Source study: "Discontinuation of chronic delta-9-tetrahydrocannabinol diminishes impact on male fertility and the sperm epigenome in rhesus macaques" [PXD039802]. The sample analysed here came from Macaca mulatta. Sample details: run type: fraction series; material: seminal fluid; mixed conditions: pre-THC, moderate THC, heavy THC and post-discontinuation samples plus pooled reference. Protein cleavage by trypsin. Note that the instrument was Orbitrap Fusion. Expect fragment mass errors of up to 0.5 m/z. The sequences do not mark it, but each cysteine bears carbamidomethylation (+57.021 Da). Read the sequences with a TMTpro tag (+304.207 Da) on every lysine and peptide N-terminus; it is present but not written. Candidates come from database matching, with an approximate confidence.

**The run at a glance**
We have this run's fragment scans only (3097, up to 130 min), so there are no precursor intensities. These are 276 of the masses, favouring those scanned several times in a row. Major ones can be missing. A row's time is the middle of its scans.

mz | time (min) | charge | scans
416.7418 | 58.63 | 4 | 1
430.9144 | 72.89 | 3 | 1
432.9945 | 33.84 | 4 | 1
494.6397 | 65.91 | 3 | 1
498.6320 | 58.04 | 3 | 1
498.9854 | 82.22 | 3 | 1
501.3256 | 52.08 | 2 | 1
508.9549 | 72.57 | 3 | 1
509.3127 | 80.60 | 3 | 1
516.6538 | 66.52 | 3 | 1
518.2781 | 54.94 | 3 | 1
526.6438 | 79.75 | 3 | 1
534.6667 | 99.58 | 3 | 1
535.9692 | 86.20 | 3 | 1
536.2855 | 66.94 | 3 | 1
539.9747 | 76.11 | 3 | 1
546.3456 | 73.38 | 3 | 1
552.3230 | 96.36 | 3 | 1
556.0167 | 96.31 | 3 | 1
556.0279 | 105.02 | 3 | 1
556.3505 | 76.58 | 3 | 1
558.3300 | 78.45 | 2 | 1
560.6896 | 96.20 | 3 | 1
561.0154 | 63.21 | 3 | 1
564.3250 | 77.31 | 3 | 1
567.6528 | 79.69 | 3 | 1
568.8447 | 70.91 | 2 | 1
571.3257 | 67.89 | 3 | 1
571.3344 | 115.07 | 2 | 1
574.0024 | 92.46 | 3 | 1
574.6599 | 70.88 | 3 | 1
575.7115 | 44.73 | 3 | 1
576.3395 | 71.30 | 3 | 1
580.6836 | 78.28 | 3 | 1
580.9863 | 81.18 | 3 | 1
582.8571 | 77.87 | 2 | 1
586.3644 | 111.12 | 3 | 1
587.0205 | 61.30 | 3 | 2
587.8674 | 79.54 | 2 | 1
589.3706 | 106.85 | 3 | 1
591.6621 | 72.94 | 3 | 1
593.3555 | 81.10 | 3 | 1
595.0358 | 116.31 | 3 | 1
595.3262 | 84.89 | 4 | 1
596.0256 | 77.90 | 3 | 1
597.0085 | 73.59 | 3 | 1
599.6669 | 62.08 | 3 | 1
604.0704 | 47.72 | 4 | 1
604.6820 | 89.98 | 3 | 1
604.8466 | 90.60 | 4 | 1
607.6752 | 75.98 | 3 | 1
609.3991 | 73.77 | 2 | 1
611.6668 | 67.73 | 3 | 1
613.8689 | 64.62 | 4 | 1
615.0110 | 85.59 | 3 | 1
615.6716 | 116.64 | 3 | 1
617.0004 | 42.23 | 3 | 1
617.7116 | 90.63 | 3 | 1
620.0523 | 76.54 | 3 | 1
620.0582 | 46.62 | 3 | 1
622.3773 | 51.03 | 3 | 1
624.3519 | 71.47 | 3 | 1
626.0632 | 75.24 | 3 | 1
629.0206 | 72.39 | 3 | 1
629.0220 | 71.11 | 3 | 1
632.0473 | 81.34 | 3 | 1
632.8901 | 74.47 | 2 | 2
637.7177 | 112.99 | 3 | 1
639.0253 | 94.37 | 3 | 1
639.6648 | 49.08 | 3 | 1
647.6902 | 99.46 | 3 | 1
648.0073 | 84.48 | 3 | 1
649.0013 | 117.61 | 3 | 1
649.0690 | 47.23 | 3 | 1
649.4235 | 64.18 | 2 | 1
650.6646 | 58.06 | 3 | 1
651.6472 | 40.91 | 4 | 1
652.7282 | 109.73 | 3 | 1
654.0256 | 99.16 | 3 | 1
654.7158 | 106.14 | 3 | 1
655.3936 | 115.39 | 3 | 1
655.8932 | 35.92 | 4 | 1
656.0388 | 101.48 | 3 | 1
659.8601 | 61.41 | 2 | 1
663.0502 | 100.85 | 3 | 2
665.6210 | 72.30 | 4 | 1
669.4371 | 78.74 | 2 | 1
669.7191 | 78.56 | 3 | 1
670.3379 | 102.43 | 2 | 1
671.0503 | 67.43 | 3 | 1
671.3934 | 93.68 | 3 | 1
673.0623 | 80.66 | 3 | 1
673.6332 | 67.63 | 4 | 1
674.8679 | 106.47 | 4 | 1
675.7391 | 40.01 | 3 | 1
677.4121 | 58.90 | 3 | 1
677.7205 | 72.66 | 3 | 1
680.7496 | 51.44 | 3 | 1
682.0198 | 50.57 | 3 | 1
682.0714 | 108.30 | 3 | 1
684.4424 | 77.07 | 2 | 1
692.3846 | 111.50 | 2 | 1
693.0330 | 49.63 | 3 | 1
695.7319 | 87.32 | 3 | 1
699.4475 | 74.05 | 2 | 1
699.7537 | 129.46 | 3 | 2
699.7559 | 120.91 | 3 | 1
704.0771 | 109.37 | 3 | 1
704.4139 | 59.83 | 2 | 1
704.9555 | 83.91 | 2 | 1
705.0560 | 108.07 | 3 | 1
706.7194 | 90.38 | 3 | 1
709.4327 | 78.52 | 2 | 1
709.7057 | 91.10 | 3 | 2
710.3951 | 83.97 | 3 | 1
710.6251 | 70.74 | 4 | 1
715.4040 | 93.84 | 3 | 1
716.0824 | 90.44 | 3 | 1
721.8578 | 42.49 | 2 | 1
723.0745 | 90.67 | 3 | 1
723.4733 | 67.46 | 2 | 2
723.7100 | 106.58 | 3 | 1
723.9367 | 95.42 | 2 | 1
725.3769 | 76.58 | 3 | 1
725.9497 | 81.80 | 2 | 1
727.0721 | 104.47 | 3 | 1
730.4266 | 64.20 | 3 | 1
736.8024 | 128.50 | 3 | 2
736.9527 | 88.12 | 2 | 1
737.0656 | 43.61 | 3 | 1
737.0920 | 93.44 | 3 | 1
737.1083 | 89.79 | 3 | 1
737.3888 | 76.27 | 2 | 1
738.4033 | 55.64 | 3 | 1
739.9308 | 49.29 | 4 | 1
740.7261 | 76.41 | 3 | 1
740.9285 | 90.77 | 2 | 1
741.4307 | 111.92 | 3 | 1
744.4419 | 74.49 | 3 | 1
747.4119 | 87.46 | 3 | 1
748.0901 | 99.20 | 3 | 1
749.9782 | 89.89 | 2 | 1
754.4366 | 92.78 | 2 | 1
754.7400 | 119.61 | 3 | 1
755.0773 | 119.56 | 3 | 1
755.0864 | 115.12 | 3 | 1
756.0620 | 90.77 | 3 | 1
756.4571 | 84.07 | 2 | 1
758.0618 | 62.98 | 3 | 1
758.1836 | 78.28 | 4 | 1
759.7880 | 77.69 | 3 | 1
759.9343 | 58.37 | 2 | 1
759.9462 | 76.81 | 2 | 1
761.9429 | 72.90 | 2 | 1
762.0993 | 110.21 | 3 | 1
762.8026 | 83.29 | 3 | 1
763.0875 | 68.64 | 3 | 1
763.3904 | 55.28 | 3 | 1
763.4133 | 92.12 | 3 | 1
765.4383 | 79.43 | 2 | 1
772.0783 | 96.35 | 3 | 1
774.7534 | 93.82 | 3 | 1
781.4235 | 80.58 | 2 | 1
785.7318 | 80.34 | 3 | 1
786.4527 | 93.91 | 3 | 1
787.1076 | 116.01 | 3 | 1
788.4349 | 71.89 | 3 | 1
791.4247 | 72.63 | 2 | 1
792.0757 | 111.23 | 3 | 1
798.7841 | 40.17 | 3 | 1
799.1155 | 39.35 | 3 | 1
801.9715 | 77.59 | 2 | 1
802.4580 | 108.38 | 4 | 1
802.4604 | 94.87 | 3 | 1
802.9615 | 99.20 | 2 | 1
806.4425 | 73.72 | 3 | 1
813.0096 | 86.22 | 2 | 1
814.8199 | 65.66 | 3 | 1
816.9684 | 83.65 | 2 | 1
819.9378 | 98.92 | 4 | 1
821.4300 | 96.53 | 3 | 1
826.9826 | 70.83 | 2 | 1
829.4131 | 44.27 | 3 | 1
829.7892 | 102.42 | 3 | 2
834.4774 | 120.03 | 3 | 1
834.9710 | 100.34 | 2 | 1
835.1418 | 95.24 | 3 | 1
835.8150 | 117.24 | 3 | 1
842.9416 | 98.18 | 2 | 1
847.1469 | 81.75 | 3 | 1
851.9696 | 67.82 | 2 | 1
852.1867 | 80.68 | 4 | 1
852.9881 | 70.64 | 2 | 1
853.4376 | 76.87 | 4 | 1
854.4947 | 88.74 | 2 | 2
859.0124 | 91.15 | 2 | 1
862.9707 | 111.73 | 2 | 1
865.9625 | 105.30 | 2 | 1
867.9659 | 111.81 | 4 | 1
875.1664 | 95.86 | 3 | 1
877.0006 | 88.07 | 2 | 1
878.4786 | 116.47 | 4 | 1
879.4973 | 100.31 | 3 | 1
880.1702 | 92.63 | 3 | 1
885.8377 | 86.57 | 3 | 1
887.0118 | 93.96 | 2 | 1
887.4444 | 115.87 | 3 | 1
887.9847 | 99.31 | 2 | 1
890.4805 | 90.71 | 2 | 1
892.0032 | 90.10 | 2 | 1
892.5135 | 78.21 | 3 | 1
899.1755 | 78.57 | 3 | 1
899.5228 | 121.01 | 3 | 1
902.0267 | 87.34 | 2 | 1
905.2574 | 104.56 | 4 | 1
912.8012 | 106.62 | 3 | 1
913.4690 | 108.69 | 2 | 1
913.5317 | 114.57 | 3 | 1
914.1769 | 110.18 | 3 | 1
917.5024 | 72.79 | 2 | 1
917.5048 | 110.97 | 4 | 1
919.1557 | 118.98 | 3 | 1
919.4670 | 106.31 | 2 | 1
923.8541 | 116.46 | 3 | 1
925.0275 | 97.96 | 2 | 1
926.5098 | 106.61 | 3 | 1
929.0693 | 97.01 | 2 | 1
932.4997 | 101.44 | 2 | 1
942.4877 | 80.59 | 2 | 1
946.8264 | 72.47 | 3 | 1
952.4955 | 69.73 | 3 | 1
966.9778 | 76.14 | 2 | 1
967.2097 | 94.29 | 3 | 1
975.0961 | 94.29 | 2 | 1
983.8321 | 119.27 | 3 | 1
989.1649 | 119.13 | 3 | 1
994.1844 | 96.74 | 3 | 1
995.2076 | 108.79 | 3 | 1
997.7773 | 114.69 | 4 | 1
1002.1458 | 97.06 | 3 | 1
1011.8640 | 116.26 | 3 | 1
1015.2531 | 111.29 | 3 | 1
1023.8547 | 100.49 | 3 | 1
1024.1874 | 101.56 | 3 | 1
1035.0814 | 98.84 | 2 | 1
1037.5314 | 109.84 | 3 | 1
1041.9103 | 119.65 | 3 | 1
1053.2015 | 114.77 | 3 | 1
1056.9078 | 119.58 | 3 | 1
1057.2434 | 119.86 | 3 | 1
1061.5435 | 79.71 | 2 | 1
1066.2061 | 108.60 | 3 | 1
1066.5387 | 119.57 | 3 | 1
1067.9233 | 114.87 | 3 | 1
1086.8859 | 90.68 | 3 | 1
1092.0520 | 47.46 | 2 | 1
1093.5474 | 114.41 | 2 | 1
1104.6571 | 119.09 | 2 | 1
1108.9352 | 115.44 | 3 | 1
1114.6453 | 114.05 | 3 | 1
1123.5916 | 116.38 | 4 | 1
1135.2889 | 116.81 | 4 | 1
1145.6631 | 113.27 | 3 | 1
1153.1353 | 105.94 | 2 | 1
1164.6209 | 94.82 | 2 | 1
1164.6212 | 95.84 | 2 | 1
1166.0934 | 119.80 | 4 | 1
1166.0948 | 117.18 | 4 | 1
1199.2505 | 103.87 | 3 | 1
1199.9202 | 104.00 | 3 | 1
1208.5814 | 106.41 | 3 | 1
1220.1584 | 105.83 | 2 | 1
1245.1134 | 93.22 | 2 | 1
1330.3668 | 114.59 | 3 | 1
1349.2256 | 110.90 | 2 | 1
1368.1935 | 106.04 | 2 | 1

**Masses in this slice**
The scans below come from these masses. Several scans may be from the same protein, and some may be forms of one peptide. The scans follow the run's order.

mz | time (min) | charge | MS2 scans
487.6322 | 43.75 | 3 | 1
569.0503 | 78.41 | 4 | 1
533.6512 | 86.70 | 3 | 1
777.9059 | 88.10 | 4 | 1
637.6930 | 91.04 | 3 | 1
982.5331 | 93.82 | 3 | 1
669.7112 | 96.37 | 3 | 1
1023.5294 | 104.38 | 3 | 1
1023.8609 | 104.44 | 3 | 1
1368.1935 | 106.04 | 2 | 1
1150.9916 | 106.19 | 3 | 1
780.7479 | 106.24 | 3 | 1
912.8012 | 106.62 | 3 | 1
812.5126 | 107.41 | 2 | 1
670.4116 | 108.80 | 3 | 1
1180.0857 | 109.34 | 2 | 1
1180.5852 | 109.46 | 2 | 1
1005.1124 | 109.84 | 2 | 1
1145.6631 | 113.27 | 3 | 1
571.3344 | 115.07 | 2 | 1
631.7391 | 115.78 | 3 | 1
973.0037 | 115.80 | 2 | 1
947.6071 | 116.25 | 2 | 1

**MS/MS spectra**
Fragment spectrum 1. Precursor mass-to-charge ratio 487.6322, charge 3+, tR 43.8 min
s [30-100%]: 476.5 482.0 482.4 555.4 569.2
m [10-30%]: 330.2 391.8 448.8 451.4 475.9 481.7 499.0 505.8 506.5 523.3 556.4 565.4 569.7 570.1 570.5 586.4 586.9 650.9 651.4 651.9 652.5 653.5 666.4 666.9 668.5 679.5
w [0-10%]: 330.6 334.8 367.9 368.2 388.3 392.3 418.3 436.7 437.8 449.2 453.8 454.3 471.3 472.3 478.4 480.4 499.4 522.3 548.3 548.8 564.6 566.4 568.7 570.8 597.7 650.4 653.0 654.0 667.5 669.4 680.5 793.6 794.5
Peptide: LHLNNNK, 0.98
Fragment matches: b3++ at 334.8; b4++ at 391.8; b1 at 418.3; b5++ at 448.8; y1 at 451.4; y5++ at 453.8; p-H2O+++ at 482.0; b6++ at 505.8; y6++ at 522.3; b2 at 555.4; b2 isotope at 556.4; y2 at 565.4; y2 isotope at 566.4; b3 at 668.5; b3 isotope at 669.4; y3 at 679.5; y3 isotope at 680.5; y4 at 793.6; y4 isotope at 794.5

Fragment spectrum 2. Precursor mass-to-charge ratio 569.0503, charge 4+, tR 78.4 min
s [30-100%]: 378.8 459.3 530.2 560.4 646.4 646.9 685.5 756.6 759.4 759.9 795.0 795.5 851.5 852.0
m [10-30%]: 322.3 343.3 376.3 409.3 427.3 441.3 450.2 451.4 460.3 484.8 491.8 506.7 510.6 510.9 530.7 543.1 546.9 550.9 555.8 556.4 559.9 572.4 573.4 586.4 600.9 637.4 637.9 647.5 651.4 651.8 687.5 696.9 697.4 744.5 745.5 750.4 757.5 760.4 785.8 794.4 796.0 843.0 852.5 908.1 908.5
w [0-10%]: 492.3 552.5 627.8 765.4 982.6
Peptide: APLTGHSCYPEALLHFR, 0.99
Fragment matches: y2 at 322.3; b1 at 376.3; y6++ at 378.8; y3-H2O or b6++ at 441.3; y3 at 459.3; y3 isotope at 460.3; b7++ at 484.8; y8++ at 491.8; y4 at 572.4; b3 at 586.4; b9++ at 646.4; y5 at 685.5; b4 at 687.5; y11++ at 696.9; b5 at 744.5; b5 isotope at 745.5; y6 at 756.6; y6 isotope at 757.5; b11++ at 759.4; y12++ at 765.4; b12++ at 795.0; b13++ at 851.5; b14++ at 908.1; y8 at 982.6

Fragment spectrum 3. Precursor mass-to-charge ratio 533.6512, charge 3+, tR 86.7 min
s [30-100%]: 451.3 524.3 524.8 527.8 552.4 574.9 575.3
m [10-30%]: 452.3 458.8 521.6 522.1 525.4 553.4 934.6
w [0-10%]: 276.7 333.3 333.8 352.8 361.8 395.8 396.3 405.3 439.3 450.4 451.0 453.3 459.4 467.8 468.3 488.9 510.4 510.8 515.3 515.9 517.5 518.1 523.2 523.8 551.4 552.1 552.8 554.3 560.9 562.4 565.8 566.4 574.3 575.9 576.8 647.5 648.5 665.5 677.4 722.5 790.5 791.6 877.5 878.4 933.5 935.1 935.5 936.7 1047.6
Peptide: WADLSGITK, 0.99
Fragment matches: y3++ at 333.3; y4-H2O++ at 352.8; y4++ at 361.8; y5++ at 405.3; b5++ at 439.3; y1 at 451.3; y1 isotope at 452.3; b6-H2O++ at 458.8; b6++ at 467.8; y7-H2O++ at 510.4; b7-H2O++ at 515.3; b7++ at 524.3; p-H2O+++ at 527.8; y2 at 552.4; b8-H2O++ at 565.8; b8++ at 574.9; y3 at 665.5; y4 at 722.5; b4 at 790.5; b4 isotope at 791.6; b5 at 877.5; b5 isotope at 878.4; b6 at 934.6; b7 at 1047.6

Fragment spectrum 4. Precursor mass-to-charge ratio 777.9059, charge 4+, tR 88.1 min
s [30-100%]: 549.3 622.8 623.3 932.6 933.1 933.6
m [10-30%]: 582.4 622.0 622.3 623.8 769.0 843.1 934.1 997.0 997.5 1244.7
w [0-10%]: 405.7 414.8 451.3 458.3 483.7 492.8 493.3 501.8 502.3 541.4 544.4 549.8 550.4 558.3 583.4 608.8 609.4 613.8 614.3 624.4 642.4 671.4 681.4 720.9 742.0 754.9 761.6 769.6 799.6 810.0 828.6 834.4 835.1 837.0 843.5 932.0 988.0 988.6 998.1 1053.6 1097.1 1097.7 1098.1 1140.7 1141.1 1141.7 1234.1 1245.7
Peptide: VHTWSSLEPVCSCVTEHLVMK via the M+1 peak, 0.99
Fragment matches: y1 at 451.3; b2 at 541.4; y2 at 582.4; y2 isotope at 583.4; y13+++ at 622.3; b8++ at 622.8; b3 at 642.4; y3 at 681.4; b10++ at 720.9; b4 at 828.6; y11++ at 834.4; b19+++ at 843.1; y13++ at 932.6; y14++ at 997.0; y15++ at 1053.6; y16++ at 1097.1; y17++ at 1140.7; b8 at 1244.7; b8 isotope at 1245.7

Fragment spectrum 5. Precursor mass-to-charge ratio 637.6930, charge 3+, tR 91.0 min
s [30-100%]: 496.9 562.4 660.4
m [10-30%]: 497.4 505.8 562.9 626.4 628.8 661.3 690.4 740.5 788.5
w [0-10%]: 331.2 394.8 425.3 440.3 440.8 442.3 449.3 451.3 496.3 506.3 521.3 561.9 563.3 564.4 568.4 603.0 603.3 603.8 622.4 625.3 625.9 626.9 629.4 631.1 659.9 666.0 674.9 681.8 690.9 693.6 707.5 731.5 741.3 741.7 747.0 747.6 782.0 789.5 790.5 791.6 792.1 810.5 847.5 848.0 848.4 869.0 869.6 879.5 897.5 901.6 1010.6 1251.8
Peptide: GFTTVSLLQPPQYR, 0.90
Fragment matches: y7++ at 451.3; b7-H2O++ at 496.9; b7++ at 505.8; b8++ at 562.4; b9++ at 626.4; y5 at 660.4; y5 isotope at 661.3; b10++ at 674.9; y6 at 788.5; y6 isotope at 789.5; b5 at 810.5; b6-H2O at 879.5; b6 at 897.5; y7 at 901.6; b7 at 1010.6; b9 at 1251.8

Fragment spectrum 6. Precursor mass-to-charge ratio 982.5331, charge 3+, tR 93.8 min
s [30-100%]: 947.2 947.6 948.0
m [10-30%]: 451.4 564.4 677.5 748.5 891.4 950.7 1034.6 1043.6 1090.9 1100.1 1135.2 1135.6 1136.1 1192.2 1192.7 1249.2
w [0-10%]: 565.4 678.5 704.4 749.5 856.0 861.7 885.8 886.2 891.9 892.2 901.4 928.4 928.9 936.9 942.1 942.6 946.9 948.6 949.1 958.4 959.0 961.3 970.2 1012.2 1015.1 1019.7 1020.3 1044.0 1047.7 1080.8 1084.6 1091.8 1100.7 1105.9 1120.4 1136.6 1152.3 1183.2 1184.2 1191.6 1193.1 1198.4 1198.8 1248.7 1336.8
Peptide: IIFHENYNAGTYQNDIALIK, 0.90
Fragment matches: y1 at 451.4; y2 at 564.4; y2 isotope at 565.4; y3 at 677.5; y4 at 748.5; y4 isotope at 749.5; y5 at 861.7; b13++ at 928.4; b18++ at 1191.6

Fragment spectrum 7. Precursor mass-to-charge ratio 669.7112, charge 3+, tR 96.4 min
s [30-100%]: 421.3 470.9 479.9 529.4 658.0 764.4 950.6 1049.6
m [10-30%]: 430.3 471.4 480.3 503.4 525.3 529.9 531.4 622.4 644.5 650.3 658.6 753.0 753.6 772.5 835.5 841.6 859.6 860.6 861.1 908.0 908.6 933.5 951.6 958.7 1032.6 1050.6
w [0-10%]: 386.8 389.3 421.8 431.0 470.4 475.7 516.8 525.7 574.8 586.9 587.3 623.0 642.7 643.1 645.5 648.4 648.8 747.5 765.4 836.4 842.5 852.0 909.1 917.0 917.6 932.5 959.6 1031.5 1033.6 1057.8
Peptide: LLLQSVVDANM[+15.9949]NTLR, 0.99
Fragment matches: y3 at 389.3; y8++ at 475.7; b6++ at 479.9; y4 at 503.4; y9++ at 525.3; b7++ at 529.4; b2 at 531.4; y10++ at 574.8; b8++ at 586.9; b9++ at 622.4; b3 at 644.5; b3 isotope at 645.5; y5 at 650.3; y6-NH3 at 747.5; b11++ at 753.0; y6 at 764.4; y6 isotope at 765.4; b4 at 772.5; y7 at 835.5; y7 isotope at 836.4; b5-H2O at 841.6; b5 at 859.6; b13++ at 860.6; y8-H2O at 932.5; y8-NH3 at 933.5; y8 at 950.6; y8 isotope at 951.6; b6 at 958.7; b6 isotope at 959.6; y9-H2O at 1031.5; y9-NH3 at 1032.6; y9-NH3 isotope at 1033.6; y9 at 1049.6; y9 isotope at 1050.6; b7 at 1057.8

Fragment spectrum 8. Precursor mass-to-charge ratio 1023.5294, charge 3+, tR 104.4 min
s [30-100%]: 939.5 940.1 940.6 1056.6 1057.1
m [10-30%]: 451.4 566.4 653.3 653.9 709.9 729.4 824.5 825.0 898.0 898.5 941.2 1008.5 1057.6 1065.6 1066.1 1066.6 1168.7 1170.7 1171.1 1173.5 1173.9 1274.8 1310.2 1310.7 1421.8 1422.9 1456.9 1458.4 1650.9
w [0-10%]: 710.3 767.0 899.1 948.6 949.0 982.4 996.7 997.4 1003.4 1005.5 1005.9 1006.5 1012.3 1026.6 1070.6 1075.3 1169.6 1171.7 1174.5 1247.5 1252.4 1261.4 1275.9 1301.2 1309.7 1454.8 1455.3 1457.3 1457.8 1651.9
Peptide: IEAYNICHLNDFTFSPIYDK, 0.99
Fragment matches: y1 at 451.4; y2 at 566.4; b8++ at 653.3; b9++ at 709.9; y3 at 729.4; b10++ at 767.0; b11++ or y4-H2O at 824.5; b12++ at 898.0; y5 at 939.5; b13++ at 948.6; b6 or y6-H2O at 1008.5; y6 at 1026.6; b15-H2O++ at 1056.6; b15++ at 1065.6; b7 at 1168.7; b7 isotope at 1169.6; b17++ at 1170.7; y7 at 1173.9; b18++ at 1252.4; y8 at 1274.8; y8 isotope at 1275.9; b19++ at 1309.7; y9 at 1421.8; y9 isotope at 1422.9; y11 at 1650.9; y11 isotope at 1651.9

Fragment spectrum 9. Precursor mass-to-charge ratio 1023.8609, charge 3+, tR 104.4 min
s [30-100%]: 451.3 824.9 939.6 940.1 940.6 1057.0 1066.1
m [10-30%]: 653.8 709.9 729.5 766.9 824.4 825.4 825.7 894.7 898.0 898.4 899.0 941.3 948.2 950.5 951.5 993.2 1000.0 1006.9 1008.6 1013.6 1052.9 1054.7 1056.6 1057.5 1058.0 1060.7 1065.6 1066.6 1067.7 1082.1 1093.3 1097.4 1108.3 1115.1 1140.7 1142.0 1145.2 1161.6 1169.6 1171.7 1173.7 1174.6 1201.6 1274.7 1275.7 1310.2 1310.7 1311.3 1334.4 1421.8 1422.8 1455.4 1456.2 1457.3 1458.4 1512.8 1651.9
Peptide: IEAYNICHLN[+0.9840]DFTFSPIYDK, 0.50; or IEAYN[+0.9840]ICHLNDFTFSPIYDK, 0.20; or IEAYNICHLNDFTFSPIYDK via the M+1 peak, 0.05
Fragment matches for the leading candidate: y1 at 451.3; b9++ at 709.9; y3 at 729.5; b11++ at 824.9; b12++ at 898.4; y5 at 939.6; b13-H2O++ at 940.1; y13++ at 951.5; b6 at 1008.6; b14-H2O++ at 1013.6; b15-H2O++ at 1057.0; b15++ at 1066.1; a7 at 1140.7; y16++ at 1145.2; y7 at 1173.7; y7 isotope at 1174.6; y8 at 1274.7; y8 isotope at 1275.7; b19++ at 1310.2; y9 at 1421.8; y9 isotope at 1422.8; y11 at 1651.9

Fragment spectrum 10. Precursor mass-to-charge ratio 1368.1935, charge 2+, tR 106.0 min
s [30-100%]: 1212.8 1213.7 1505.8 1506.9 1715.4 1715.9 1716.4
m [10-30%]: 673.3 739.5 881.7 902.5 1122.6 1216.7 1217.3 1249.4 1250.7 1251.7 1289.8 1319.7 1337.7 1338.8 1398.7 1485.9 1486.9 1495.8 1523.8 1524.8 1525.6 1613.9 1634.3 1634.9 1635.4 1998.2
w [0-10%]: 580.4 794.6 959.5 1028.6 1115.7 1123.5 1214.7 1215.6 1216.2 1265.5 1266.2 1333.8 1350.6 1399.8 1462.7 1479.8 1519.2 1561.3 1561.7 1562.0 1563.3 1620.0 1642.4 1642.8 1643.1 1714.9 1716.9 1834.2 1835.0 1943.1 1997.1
Peptide: FASEYGYQSWPSFSTLEK, 0.99
Fragment matches: y2 at 580.4; b4 at 739.5; y4 at 794.6; y5 at 881.7; b5 at 902.5; b6 at 959.5; y6 at 1028.6; y7 at 1115.7; b7 at 1122.6; b7 isotope at 1123.5; y8 at 1212.8; y8 isotope at 1213.7; b8 at 1250.7; b8 isotope at 1251.7; b9-H2O at 1319.7; b9 at 1337.7; y9 at 1398.7; y9 isotope at 1399.8; y10 at 1485.9; y10 isotope at 1486.9; a10 at 1495.8; b10-H2O at 1505.8; b10-H2O isotope at 1506.9; b10 at 1523.8; b10 isotope at 1524.8; y11 at 1613.9; y13 at 1834.2; y13 isotope at 1835.0; y14 at 1997.1

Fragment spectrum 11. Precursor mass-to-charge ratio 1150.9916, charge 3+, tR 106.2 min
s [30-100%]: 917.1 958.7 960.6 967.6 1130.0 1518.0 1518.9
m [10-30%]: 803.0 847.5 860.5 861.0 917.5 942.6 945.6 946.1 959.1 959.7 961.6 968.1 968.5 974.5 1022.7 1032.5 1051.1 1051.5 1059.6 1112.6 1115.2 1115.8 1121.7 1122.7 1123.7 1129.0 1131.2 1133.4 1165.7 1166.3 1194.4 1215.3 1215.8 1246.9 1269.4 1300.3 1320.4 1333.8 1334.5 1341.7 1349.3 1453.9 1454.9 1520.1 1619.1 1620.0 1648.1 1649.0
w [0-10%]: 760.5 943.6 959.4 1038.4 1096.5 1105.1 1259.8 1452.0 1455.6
Peptide: ASSPLSLPPVTHLDLTPSPDVPLTIM[+15.9949]K, 0.90
Fragment matches: b5 at 760.5; b13++ at 803.0; b6 at 847.5; b14++ at 860.5; b15++ at 917.1; b7-H2O at 942.6; b7-H2O isotope at 943.6; b16-H2O++ at 958.7; b7 at 960.6; b7 isotope at 961.6; b16++ at 967.6; y6 at 1022.7; b18++ at 1059.6; y7 at 1121.7; y7 isotope at 1122.7; b20++ at 1165.7; b21++ at 1215.3; b23++ at 1320.4; y9 at 1333.8; y11 at 1518.0; y11 isotope at 1518.9; y12 at 1619.1; y12 isotope at 1620.0

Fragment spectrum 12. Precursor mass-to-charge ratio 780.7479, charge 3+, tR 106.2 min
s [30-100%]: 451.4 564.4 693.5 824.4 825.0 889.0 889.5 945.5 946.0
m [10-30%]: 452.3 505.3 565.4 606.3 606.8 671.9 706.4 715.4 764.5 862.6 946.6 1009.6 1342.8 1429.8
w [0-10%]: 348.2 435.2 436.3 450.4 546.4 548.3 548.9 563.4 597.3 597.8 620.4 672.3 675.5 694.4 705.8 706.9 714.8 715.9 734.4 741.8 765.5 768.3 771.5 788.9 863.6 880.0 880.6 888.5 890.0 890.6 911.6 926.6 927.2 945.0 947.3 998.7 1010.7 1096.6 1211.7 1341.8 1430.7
Peptide: MALNQFSDMSFAEIK, 0.99
Fragment matches: b1 at 436.3; y1 at 451.4; y1 isotope at 452.3; b6++ at 505.3; y2-H2O at 546.4; b7++ at 548.9; y2 at 564.4; b8-H2O++ at 597.3; b8++ at 606.3; b3 at 620.4; b9++ at 671.9; y3-H2O at 675.5; y3 at 693.5; y3 isotope at 694.4; b10-H2O++ or a4 at 706.4; b10++ at 715.4; b4 at 734.4; y4 at 764.5; y4 isotope at 765.5; b11++ at 788.9; b12++ at 824.4; b5 at 862.6; b5 isotope at 863.6; b13-H2O++ at 880.0; b13++ at 889.0; y5 at 911.6; b14++ at 945.5; y6 at 998.7; b6 at 1009.6; b6 isotope at 1010.7; b7 at 1096.6; b8 at 1211.7; b9 at 1342.8; b10 at 1429.8; b10 isotope at 1430.7

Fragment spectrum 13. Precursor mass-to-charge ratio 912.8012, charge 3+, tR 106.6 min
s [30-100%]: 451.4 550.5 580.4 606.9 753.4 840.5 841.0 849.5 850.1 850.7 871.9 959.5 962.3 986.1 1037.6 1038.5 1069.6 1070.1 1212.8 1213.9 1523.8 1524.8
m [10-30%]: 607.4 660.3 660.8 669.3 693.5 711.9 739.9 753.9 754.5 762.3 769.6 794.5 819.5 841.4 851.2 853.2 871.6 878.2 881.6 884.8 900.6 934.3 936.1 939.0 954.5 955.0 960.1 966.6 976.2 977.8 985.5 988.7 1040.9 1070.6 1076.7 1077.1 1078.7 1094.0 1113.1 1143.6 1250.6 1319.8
Peptide: FASEYGYQSWPSFSTLEK via the M+1 peak, 0.99
Fragment matches: y1 at 451.4; y2 at 580.4; y8++ at 606.9; b9-H2O++ at 660.3; b9++ at 669.3; y3 at 693.5; b10-H2O++ at 753.4; b10++ at 762.3; y4 at 794.5; y5 at 881.6; b6 at 959.5; b16-H2O++ at 1069.6; b16++ at 1078.7; y8 at 1212.8; y8 isotope at 1213.9; b8 at 1250.6; b10 at 1523.8; b10 isotope at 1524.8

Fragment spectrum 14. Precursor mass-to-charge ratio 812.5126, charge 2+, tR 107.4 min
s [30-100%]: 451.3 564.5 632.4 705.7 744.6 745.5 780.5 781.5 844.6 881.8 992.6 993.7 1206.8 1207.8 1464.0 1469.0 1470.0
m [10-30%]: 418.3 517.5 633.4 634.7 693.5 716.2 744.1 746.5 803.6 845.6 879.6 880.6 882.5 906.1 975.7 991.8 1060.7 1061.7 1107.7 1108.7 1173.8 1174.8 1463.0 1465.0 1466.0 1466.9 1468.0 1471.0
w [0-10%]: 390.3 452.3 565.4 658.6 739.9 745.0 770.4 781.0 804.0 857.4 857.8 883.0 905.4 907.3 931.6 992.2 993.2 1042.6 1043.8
Peptide: IVDLVSELK, 0.99
Fragment matches: a1 at 390.3; b1 at 418.3; y1 at 451.3; y1 isotope at 452.3; b2 at 517.5; y2 at 564.5; y2 isotope at 565.4; b3 at 632.4; b3 isotope at 633.4; y3 at 693.5; y4 at 780.5; p-H2O++ at 803.6; b5 at 844.6; y5 at 879.6; b6 at 931.6; y6-NH3 at 975.7; y6 at 992.6; b7-H2O at 1042.6; b7 at 1060.7; y7 at 1107.7; y7 isotope at 1108.7; b8 at 1173.8; b8 isotope at 1174.8; y8 at 1206.8; y8 isotope at 1207.8

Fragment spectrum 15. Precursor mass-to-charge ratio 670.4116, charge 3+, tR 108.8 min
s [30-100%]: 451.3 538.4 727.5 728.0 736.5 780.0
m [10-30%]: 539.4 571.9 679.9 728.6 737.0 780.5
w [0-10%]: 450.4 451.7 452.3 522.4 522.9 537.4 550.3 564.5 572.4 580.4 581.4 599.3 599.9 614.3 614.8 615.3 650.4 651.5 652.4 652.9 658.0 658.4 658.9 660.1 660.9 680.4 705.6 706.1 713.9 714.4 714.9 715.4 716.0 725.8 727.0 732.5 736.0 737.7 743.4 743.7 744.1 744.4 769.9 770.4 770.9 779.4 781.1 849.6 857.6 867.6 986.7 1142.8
Peptide: VNLILEGVDTISK, 0.99
Fragment matches: y1 at 451.3; b7++ at 522.4; y2 at 538.4; y2 isotope at 539.4; b8++ at 571.9; y3 at 651.5; b10++ at 679.9; b11-H2O++ or b4-NH3 at 727.5; b11++ at 736.5; b4 at 744.4; b12++ at 780.0; y5 at 867.6; b6 at 986.7

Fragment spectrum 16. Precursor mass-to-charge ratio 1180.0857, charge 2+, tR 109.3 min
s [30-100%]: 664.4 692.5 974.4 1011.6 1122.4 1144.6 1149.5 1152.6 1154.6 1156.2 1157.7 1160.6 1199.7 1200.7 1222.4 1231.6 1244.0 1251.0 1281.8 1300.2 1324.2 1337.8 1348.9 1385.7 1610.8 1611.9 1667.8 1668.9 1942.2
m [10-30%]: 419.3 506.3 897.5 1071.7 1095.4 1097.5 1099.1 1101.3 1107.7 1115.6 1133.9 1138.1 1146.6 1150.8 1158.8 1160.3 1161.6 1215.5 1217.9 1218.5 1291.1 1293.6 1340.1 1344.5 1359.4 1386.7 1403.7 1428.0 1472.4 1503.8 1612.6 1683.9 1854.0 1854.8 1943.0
Peptide: NSWGPQWGMNGYFLIER, 0.99
Fragment matches: b1 at 419.3; b2 or y8++ at 506.3; a3 at 664.4; b3 at 692.5; y7 at 897.5; b6 at 974.4; y8 at 1011.6; b7 at 1160.6; b7 isotope at 1161.6; y10 at 1199.7; y10 isotope at 1200.7; y11 at 1385.7; y11 isotope at 1386.7; y13 at 1610.8; y13 isotope at 1611.9; y14 at 1667.8; y15 at 1854.0; b14 at 1943.0

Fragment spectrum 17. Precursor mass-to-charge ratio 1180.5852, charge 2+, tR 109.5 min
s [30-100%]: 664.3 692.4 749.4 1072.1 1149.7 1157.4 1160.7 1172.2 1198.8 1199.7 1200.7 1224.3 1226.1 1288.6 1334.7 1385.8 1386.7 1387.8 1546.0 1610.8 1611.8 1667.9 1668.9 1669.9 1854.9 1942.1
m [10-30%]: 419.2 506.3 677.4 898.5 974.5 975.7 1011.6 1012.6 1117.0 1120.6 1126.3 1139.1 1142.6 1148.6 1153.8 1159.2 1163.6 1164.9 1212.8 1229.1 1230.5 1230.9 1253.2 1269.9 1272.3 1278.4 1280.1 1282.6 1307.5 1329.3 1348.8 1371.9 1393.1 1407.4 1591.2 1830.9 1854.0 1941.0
Peptide: NSWGPQWGMNGYFLIER via the M+1 peak, 0.75; or NSWGPQWGMN[+0.9840]GYFLIER, 0.20
Fragment matches for the leading candidate: b1 at 419.2; b2 or y8++ at 506.3; a3 at 664.3; y5 at 677.4; b3 at 692.4; b4 at 749.4; b6 at 974.5; b6 isotope at 975.7; y8 at 1011.6; y9 or b7-H2O at 1142.6; b7 at 1160.7; y10 at 1199.7; y10 isotope at 1200.7; b9 at 1348.8; y11 at 1385.8; y13 at 1610.8; y14 at 1667.9; y14 isotope at 1668.9; y15 at 1854.0; y16 at 1941.0

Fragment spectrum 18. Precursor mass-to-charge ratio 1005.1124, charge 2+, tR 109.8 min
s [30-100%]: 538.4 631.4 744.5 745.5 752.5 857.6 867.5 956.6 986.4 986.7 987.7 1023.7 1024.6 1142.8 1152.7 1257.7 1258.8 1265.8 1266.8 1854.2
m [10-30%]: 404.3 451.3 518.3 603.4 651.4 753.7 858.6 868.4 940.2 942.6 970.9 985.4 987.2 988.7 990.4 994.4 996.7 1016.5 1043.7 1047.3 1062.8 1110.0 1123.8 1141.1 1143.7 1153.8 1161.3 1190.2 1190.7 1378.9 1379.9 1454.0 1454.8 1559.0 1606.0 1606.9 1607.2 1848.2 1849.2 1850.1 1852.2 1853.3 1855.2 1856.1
The same neutral mass as scan 15, at another charge. The peaks in common include that scan's b4, b6, y1, y2, y3 and y5.
Peptide: VNLILEGVDTISK, 0.99
Fragment matches: b1 at 404.3; y1 at 451.3; b2 at 518.3; y2 at 538.4; a3 at 603.4; b3 at 631.4; y3 at 651.4; b4 at 744.5; b4 isotope at 745.5; y4 at 752.5; y4 isotope at 753.7; b5 at 857.6; b5 isotope at 858.6; y5 at 867.5; y5 isotope at 868.4; b6 at 986.7; y7 at 1023.7; y7 isotope at 1024.6; b7 at 1043.7; b8 at 1142.8; b8 isotope at 1143.7; y8 at 1152.7; y8 isotope at 1153.8; b9 at 1257.7; y9 at 1265.8; y9 isotope at 1266.8; y10 at 1378.9; y10 isotope at 1379.9; b12 at 1559.0; y12 at 1606.0; y12 isotope at 1606.9

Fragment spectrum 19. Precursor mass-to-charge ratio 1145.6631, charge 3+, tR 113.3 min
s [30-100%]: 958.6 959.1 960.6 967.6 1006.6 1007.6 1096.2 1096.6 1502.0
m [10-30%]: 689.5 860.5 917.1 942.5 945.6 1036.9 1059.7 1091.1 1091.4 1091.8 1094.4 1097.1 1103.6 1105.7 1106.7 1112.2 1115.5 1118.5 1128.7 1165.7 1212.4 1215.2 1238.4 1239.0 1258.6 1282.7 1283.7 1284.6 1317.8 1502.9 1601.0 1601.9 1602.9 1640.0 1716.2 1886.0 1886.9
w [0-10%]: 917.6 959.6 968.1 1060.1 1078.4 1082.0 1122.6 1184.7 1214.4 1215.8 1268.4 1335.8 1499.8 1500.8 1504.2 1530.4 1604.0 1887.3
Relative to scan 11, the neutral mass is about 15.99 Da lighter. Recurring here: scan 11's b7, b14++, b15++, b16++, b18++, b20++ and b21++. Shifted by that mass: scan 11's y6 to 1006.6, y7 to 1105.7, y9 to 1317.8, y11 to 1502.0.
Peptide: ASSPLSLPPVTHLDLTPSPDVPLTIMK, 0.90
Fragment matches: b14++ at 860.5; b15++ at 917.1; b7-H2O at 942.5; b16-H2O++ at 958.6; b7 at 960.6; b16++ at 967.6; y6 at 1006.6; y6 isotope at 1007.6; b18++ at 1059.7; y17++ at 1091.8; y7 at 1105.7; b20++ at 1165.7; b21++ at 1215.2; y20++ at 1238.4; y9 at 1317.8; y11 at 1502.0; y11 isotope at 1502.9; y26++ at 1530.4; y13 at 1716.2

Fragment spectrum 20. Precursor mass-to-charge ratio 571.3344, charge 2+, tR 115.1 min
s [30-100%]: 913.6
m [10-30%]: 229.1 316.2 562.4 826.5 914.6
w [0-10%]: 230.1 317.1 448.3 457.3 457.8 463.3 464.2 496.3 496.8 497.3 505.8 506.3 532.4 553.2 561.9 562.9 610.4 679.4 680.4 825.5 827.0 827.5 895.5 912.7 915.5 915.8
Peptide: NIFFSPL, 0.98
Fragment matches: y2 at 229.1; y3 at 316.2; y4 at 463.3; y4 isotope at 464.2; b2 at 532.4; p-H2O++ at 562.4; y5 at 610.4; b3 at 679.4; b3 isotope at 680.4; b4 at 826.5; b5-H2O at 895.5; b5 at 913.6; b5 isotope at 914.6

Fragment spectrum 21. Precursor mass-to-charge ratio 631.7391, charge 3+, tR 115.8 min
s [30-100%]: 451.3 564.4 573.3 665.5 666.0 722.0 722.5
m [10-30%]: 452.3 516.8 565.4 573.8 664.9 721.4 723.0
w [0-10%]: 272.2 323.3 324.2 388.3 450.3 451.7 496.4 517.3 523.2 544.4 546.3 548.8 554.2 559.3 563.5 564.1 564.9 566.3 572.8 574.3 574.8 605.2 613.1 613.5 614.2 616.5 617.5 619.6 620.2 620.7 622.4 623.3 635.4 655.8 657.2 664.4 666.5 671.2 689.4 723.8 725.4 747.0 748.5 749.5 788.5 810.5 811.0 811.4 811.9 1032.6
Peptide: GIITVDELLAIK, 0.90
Fragment matches: y1 at 451.3; b7++ at 516.8; y2 at 564.4; b8++ at 573.3; y3 at 635.4; b10++ at 665.5; b11++ at 722.0; y4 at 748.5; y4 isotope at 749.5; b5 at 788.5; b7 at 1032.6

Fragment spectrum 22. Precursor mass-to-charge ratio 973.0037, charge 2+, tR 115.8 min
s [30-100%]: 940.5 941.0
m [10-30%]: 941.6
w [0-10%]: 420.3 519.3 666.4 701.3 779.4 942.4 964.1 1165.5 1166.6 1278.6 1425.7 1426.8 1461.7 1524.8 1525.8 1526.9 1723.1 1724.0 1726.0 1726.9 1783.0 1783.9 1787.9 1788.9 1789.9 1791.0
Peptide: unknown

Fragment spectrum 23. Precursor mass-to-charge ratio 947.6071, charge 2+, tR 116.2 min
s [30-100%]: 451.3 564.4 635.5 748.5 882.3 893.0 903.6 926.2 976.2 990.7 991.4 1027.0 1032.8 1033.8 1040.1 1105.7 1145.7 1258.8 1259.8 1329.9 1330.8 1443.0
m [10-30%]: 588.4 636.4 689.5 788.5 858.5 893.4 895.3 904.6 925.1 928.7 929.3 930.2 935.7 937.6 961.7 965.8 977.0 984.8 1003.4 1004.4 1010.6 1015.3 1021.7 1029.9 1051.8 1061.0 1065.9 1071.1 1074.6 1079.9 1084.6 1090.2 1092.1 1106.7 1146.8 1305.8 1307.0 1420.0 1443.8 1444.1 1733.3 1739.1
Peptide: GIITVDELLAIK via the M+1 peak, 0.99
Fragment matches: y1 at 451.3; y2 at 564.4; b3 at 588.4; y3 at 635.5; y3 isotope at 636.4; b4 at 689.5; y4 at 748.5; b5 at 788.5; b6 at 903.6; b6 isotope at 904.6; y6 at 990.7; b7 at 1032.8; b7 isotope at 1033.8; y7 at 1105.7; y7 isotope at 1106.7; b8 at 1145.7; b8 isotope at 1146.8; b9 at 1258.8; b9 isotope at 1259.8; y9 at 1305.8; y9 isotope at 1307.0; b10 at 1329.9; b10 isotope at 1330.8; b11 at 1443.0; b11 isotope at 1443.8

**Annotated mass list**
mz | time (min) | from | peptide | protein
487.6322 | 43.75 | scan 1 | LHLNNNK | SLITRK2
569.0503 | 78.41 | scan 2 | APLTGHSCYPEALLHFR | LGMN
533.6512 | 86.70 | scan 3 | WADLSGITK | SERPINA4
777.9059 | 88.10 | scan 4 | VHTWSSLEPVCSCVTEHLVMK via the M+1 peak | MANBA
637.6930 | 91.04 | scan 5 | GFTTVSLLQPPQYR | SLITRK2
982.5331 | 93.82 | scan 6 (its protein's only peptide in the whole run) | IIFHENYNAGTYQNDIALIK | CFI (rests on one peptide)
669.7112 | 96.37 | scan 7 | LLLQSVVDANM[+15.9949]NTLR | MANBA
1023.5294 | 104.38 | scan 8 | IEAYNICHLNDFTFSPIYDK | MANBA
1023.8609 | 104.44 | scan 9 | IEAYNICHLN[+0.9840]DFTFSPIYDK (only a guess) | MANBA, if the peptide is right
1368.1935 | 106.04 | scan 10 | FASEYGYQSWPSFSTLEK | MANBA
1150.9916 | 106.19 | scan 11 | ASSPLSLPPVTHLDLTPSPDVPLTIM[+15.9949]K | LGMN
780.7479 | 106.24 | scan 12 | MALNQFSDMSFAEIK | CTSH
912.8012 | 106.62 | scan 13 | FASEYGYQSWPSFSTLEK via the M+1 peak | MANBA
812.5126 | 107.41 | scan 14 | IVDLVSELK | SERPINA4
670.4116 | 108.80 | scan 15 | VNLILEGVDTISK | MANBA
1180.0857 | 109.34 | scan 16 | NSWGPQWGMNGYFLIER | CTSH
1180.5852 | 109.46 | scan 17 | NSWGPQWGMNGYFLIER via the M+1 peak (uncertain) | CTSH
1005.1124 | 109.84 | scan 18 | VNLILEGVDTISK | MANBA
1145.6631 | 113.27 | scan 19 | ASSPLSLPPVTHLDLTPSPDVPLTIMK | LGMN
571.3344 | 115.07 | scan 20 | NIFFSPL | SERPINA4
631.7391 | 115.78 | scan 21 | GIITVDELLAIK | Lysosome-associated membrane glycoprotein 2 (F6TJH8)
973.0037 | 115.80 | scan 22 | unknown | -
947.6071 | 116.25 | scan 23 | GIITVDELLAIK via the M+1 peak | Lysosome-associated membrane glycoprotein 2 (F6TJH8)

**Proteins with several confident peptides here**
- Scans 1 and 5: 2 peptides of SLIT and NTRK like family member 2 (SLITRK2, G7NRX2). These scans cover residues 50-63 and 115-121 of its 845 residues.
- Scans 2, 11 and 19: 2 peptides of Legumain (LGMN, G7MZ11). These scans cover residues 290-316 and 371-387 of its 433 residues.
- Scans 3, 14 and 20: 3 peptides of Serpin family A member 4 (SERPINA4, A0A5F7ZU91). These scans cover residues 74-80, 194-202 and 345-353 of its 427 residues.
- Scans 4, 7, 8, 10, 13, 15 and 18: 5 peptides of Beta-mannosidase (MANBA, A0A1D5QDB9). These scans cover residues 96-108, 207-226, 374-388, 551-568 and 722-742 of its 919 residues. Scan 9 may belong here too.
- Scans 12, 16 and 17: 2 peptides of Pro-cathepsin H (CTSH, F6R7P5). These scans cover residues 77-91 and 301-317 of its 335 residues.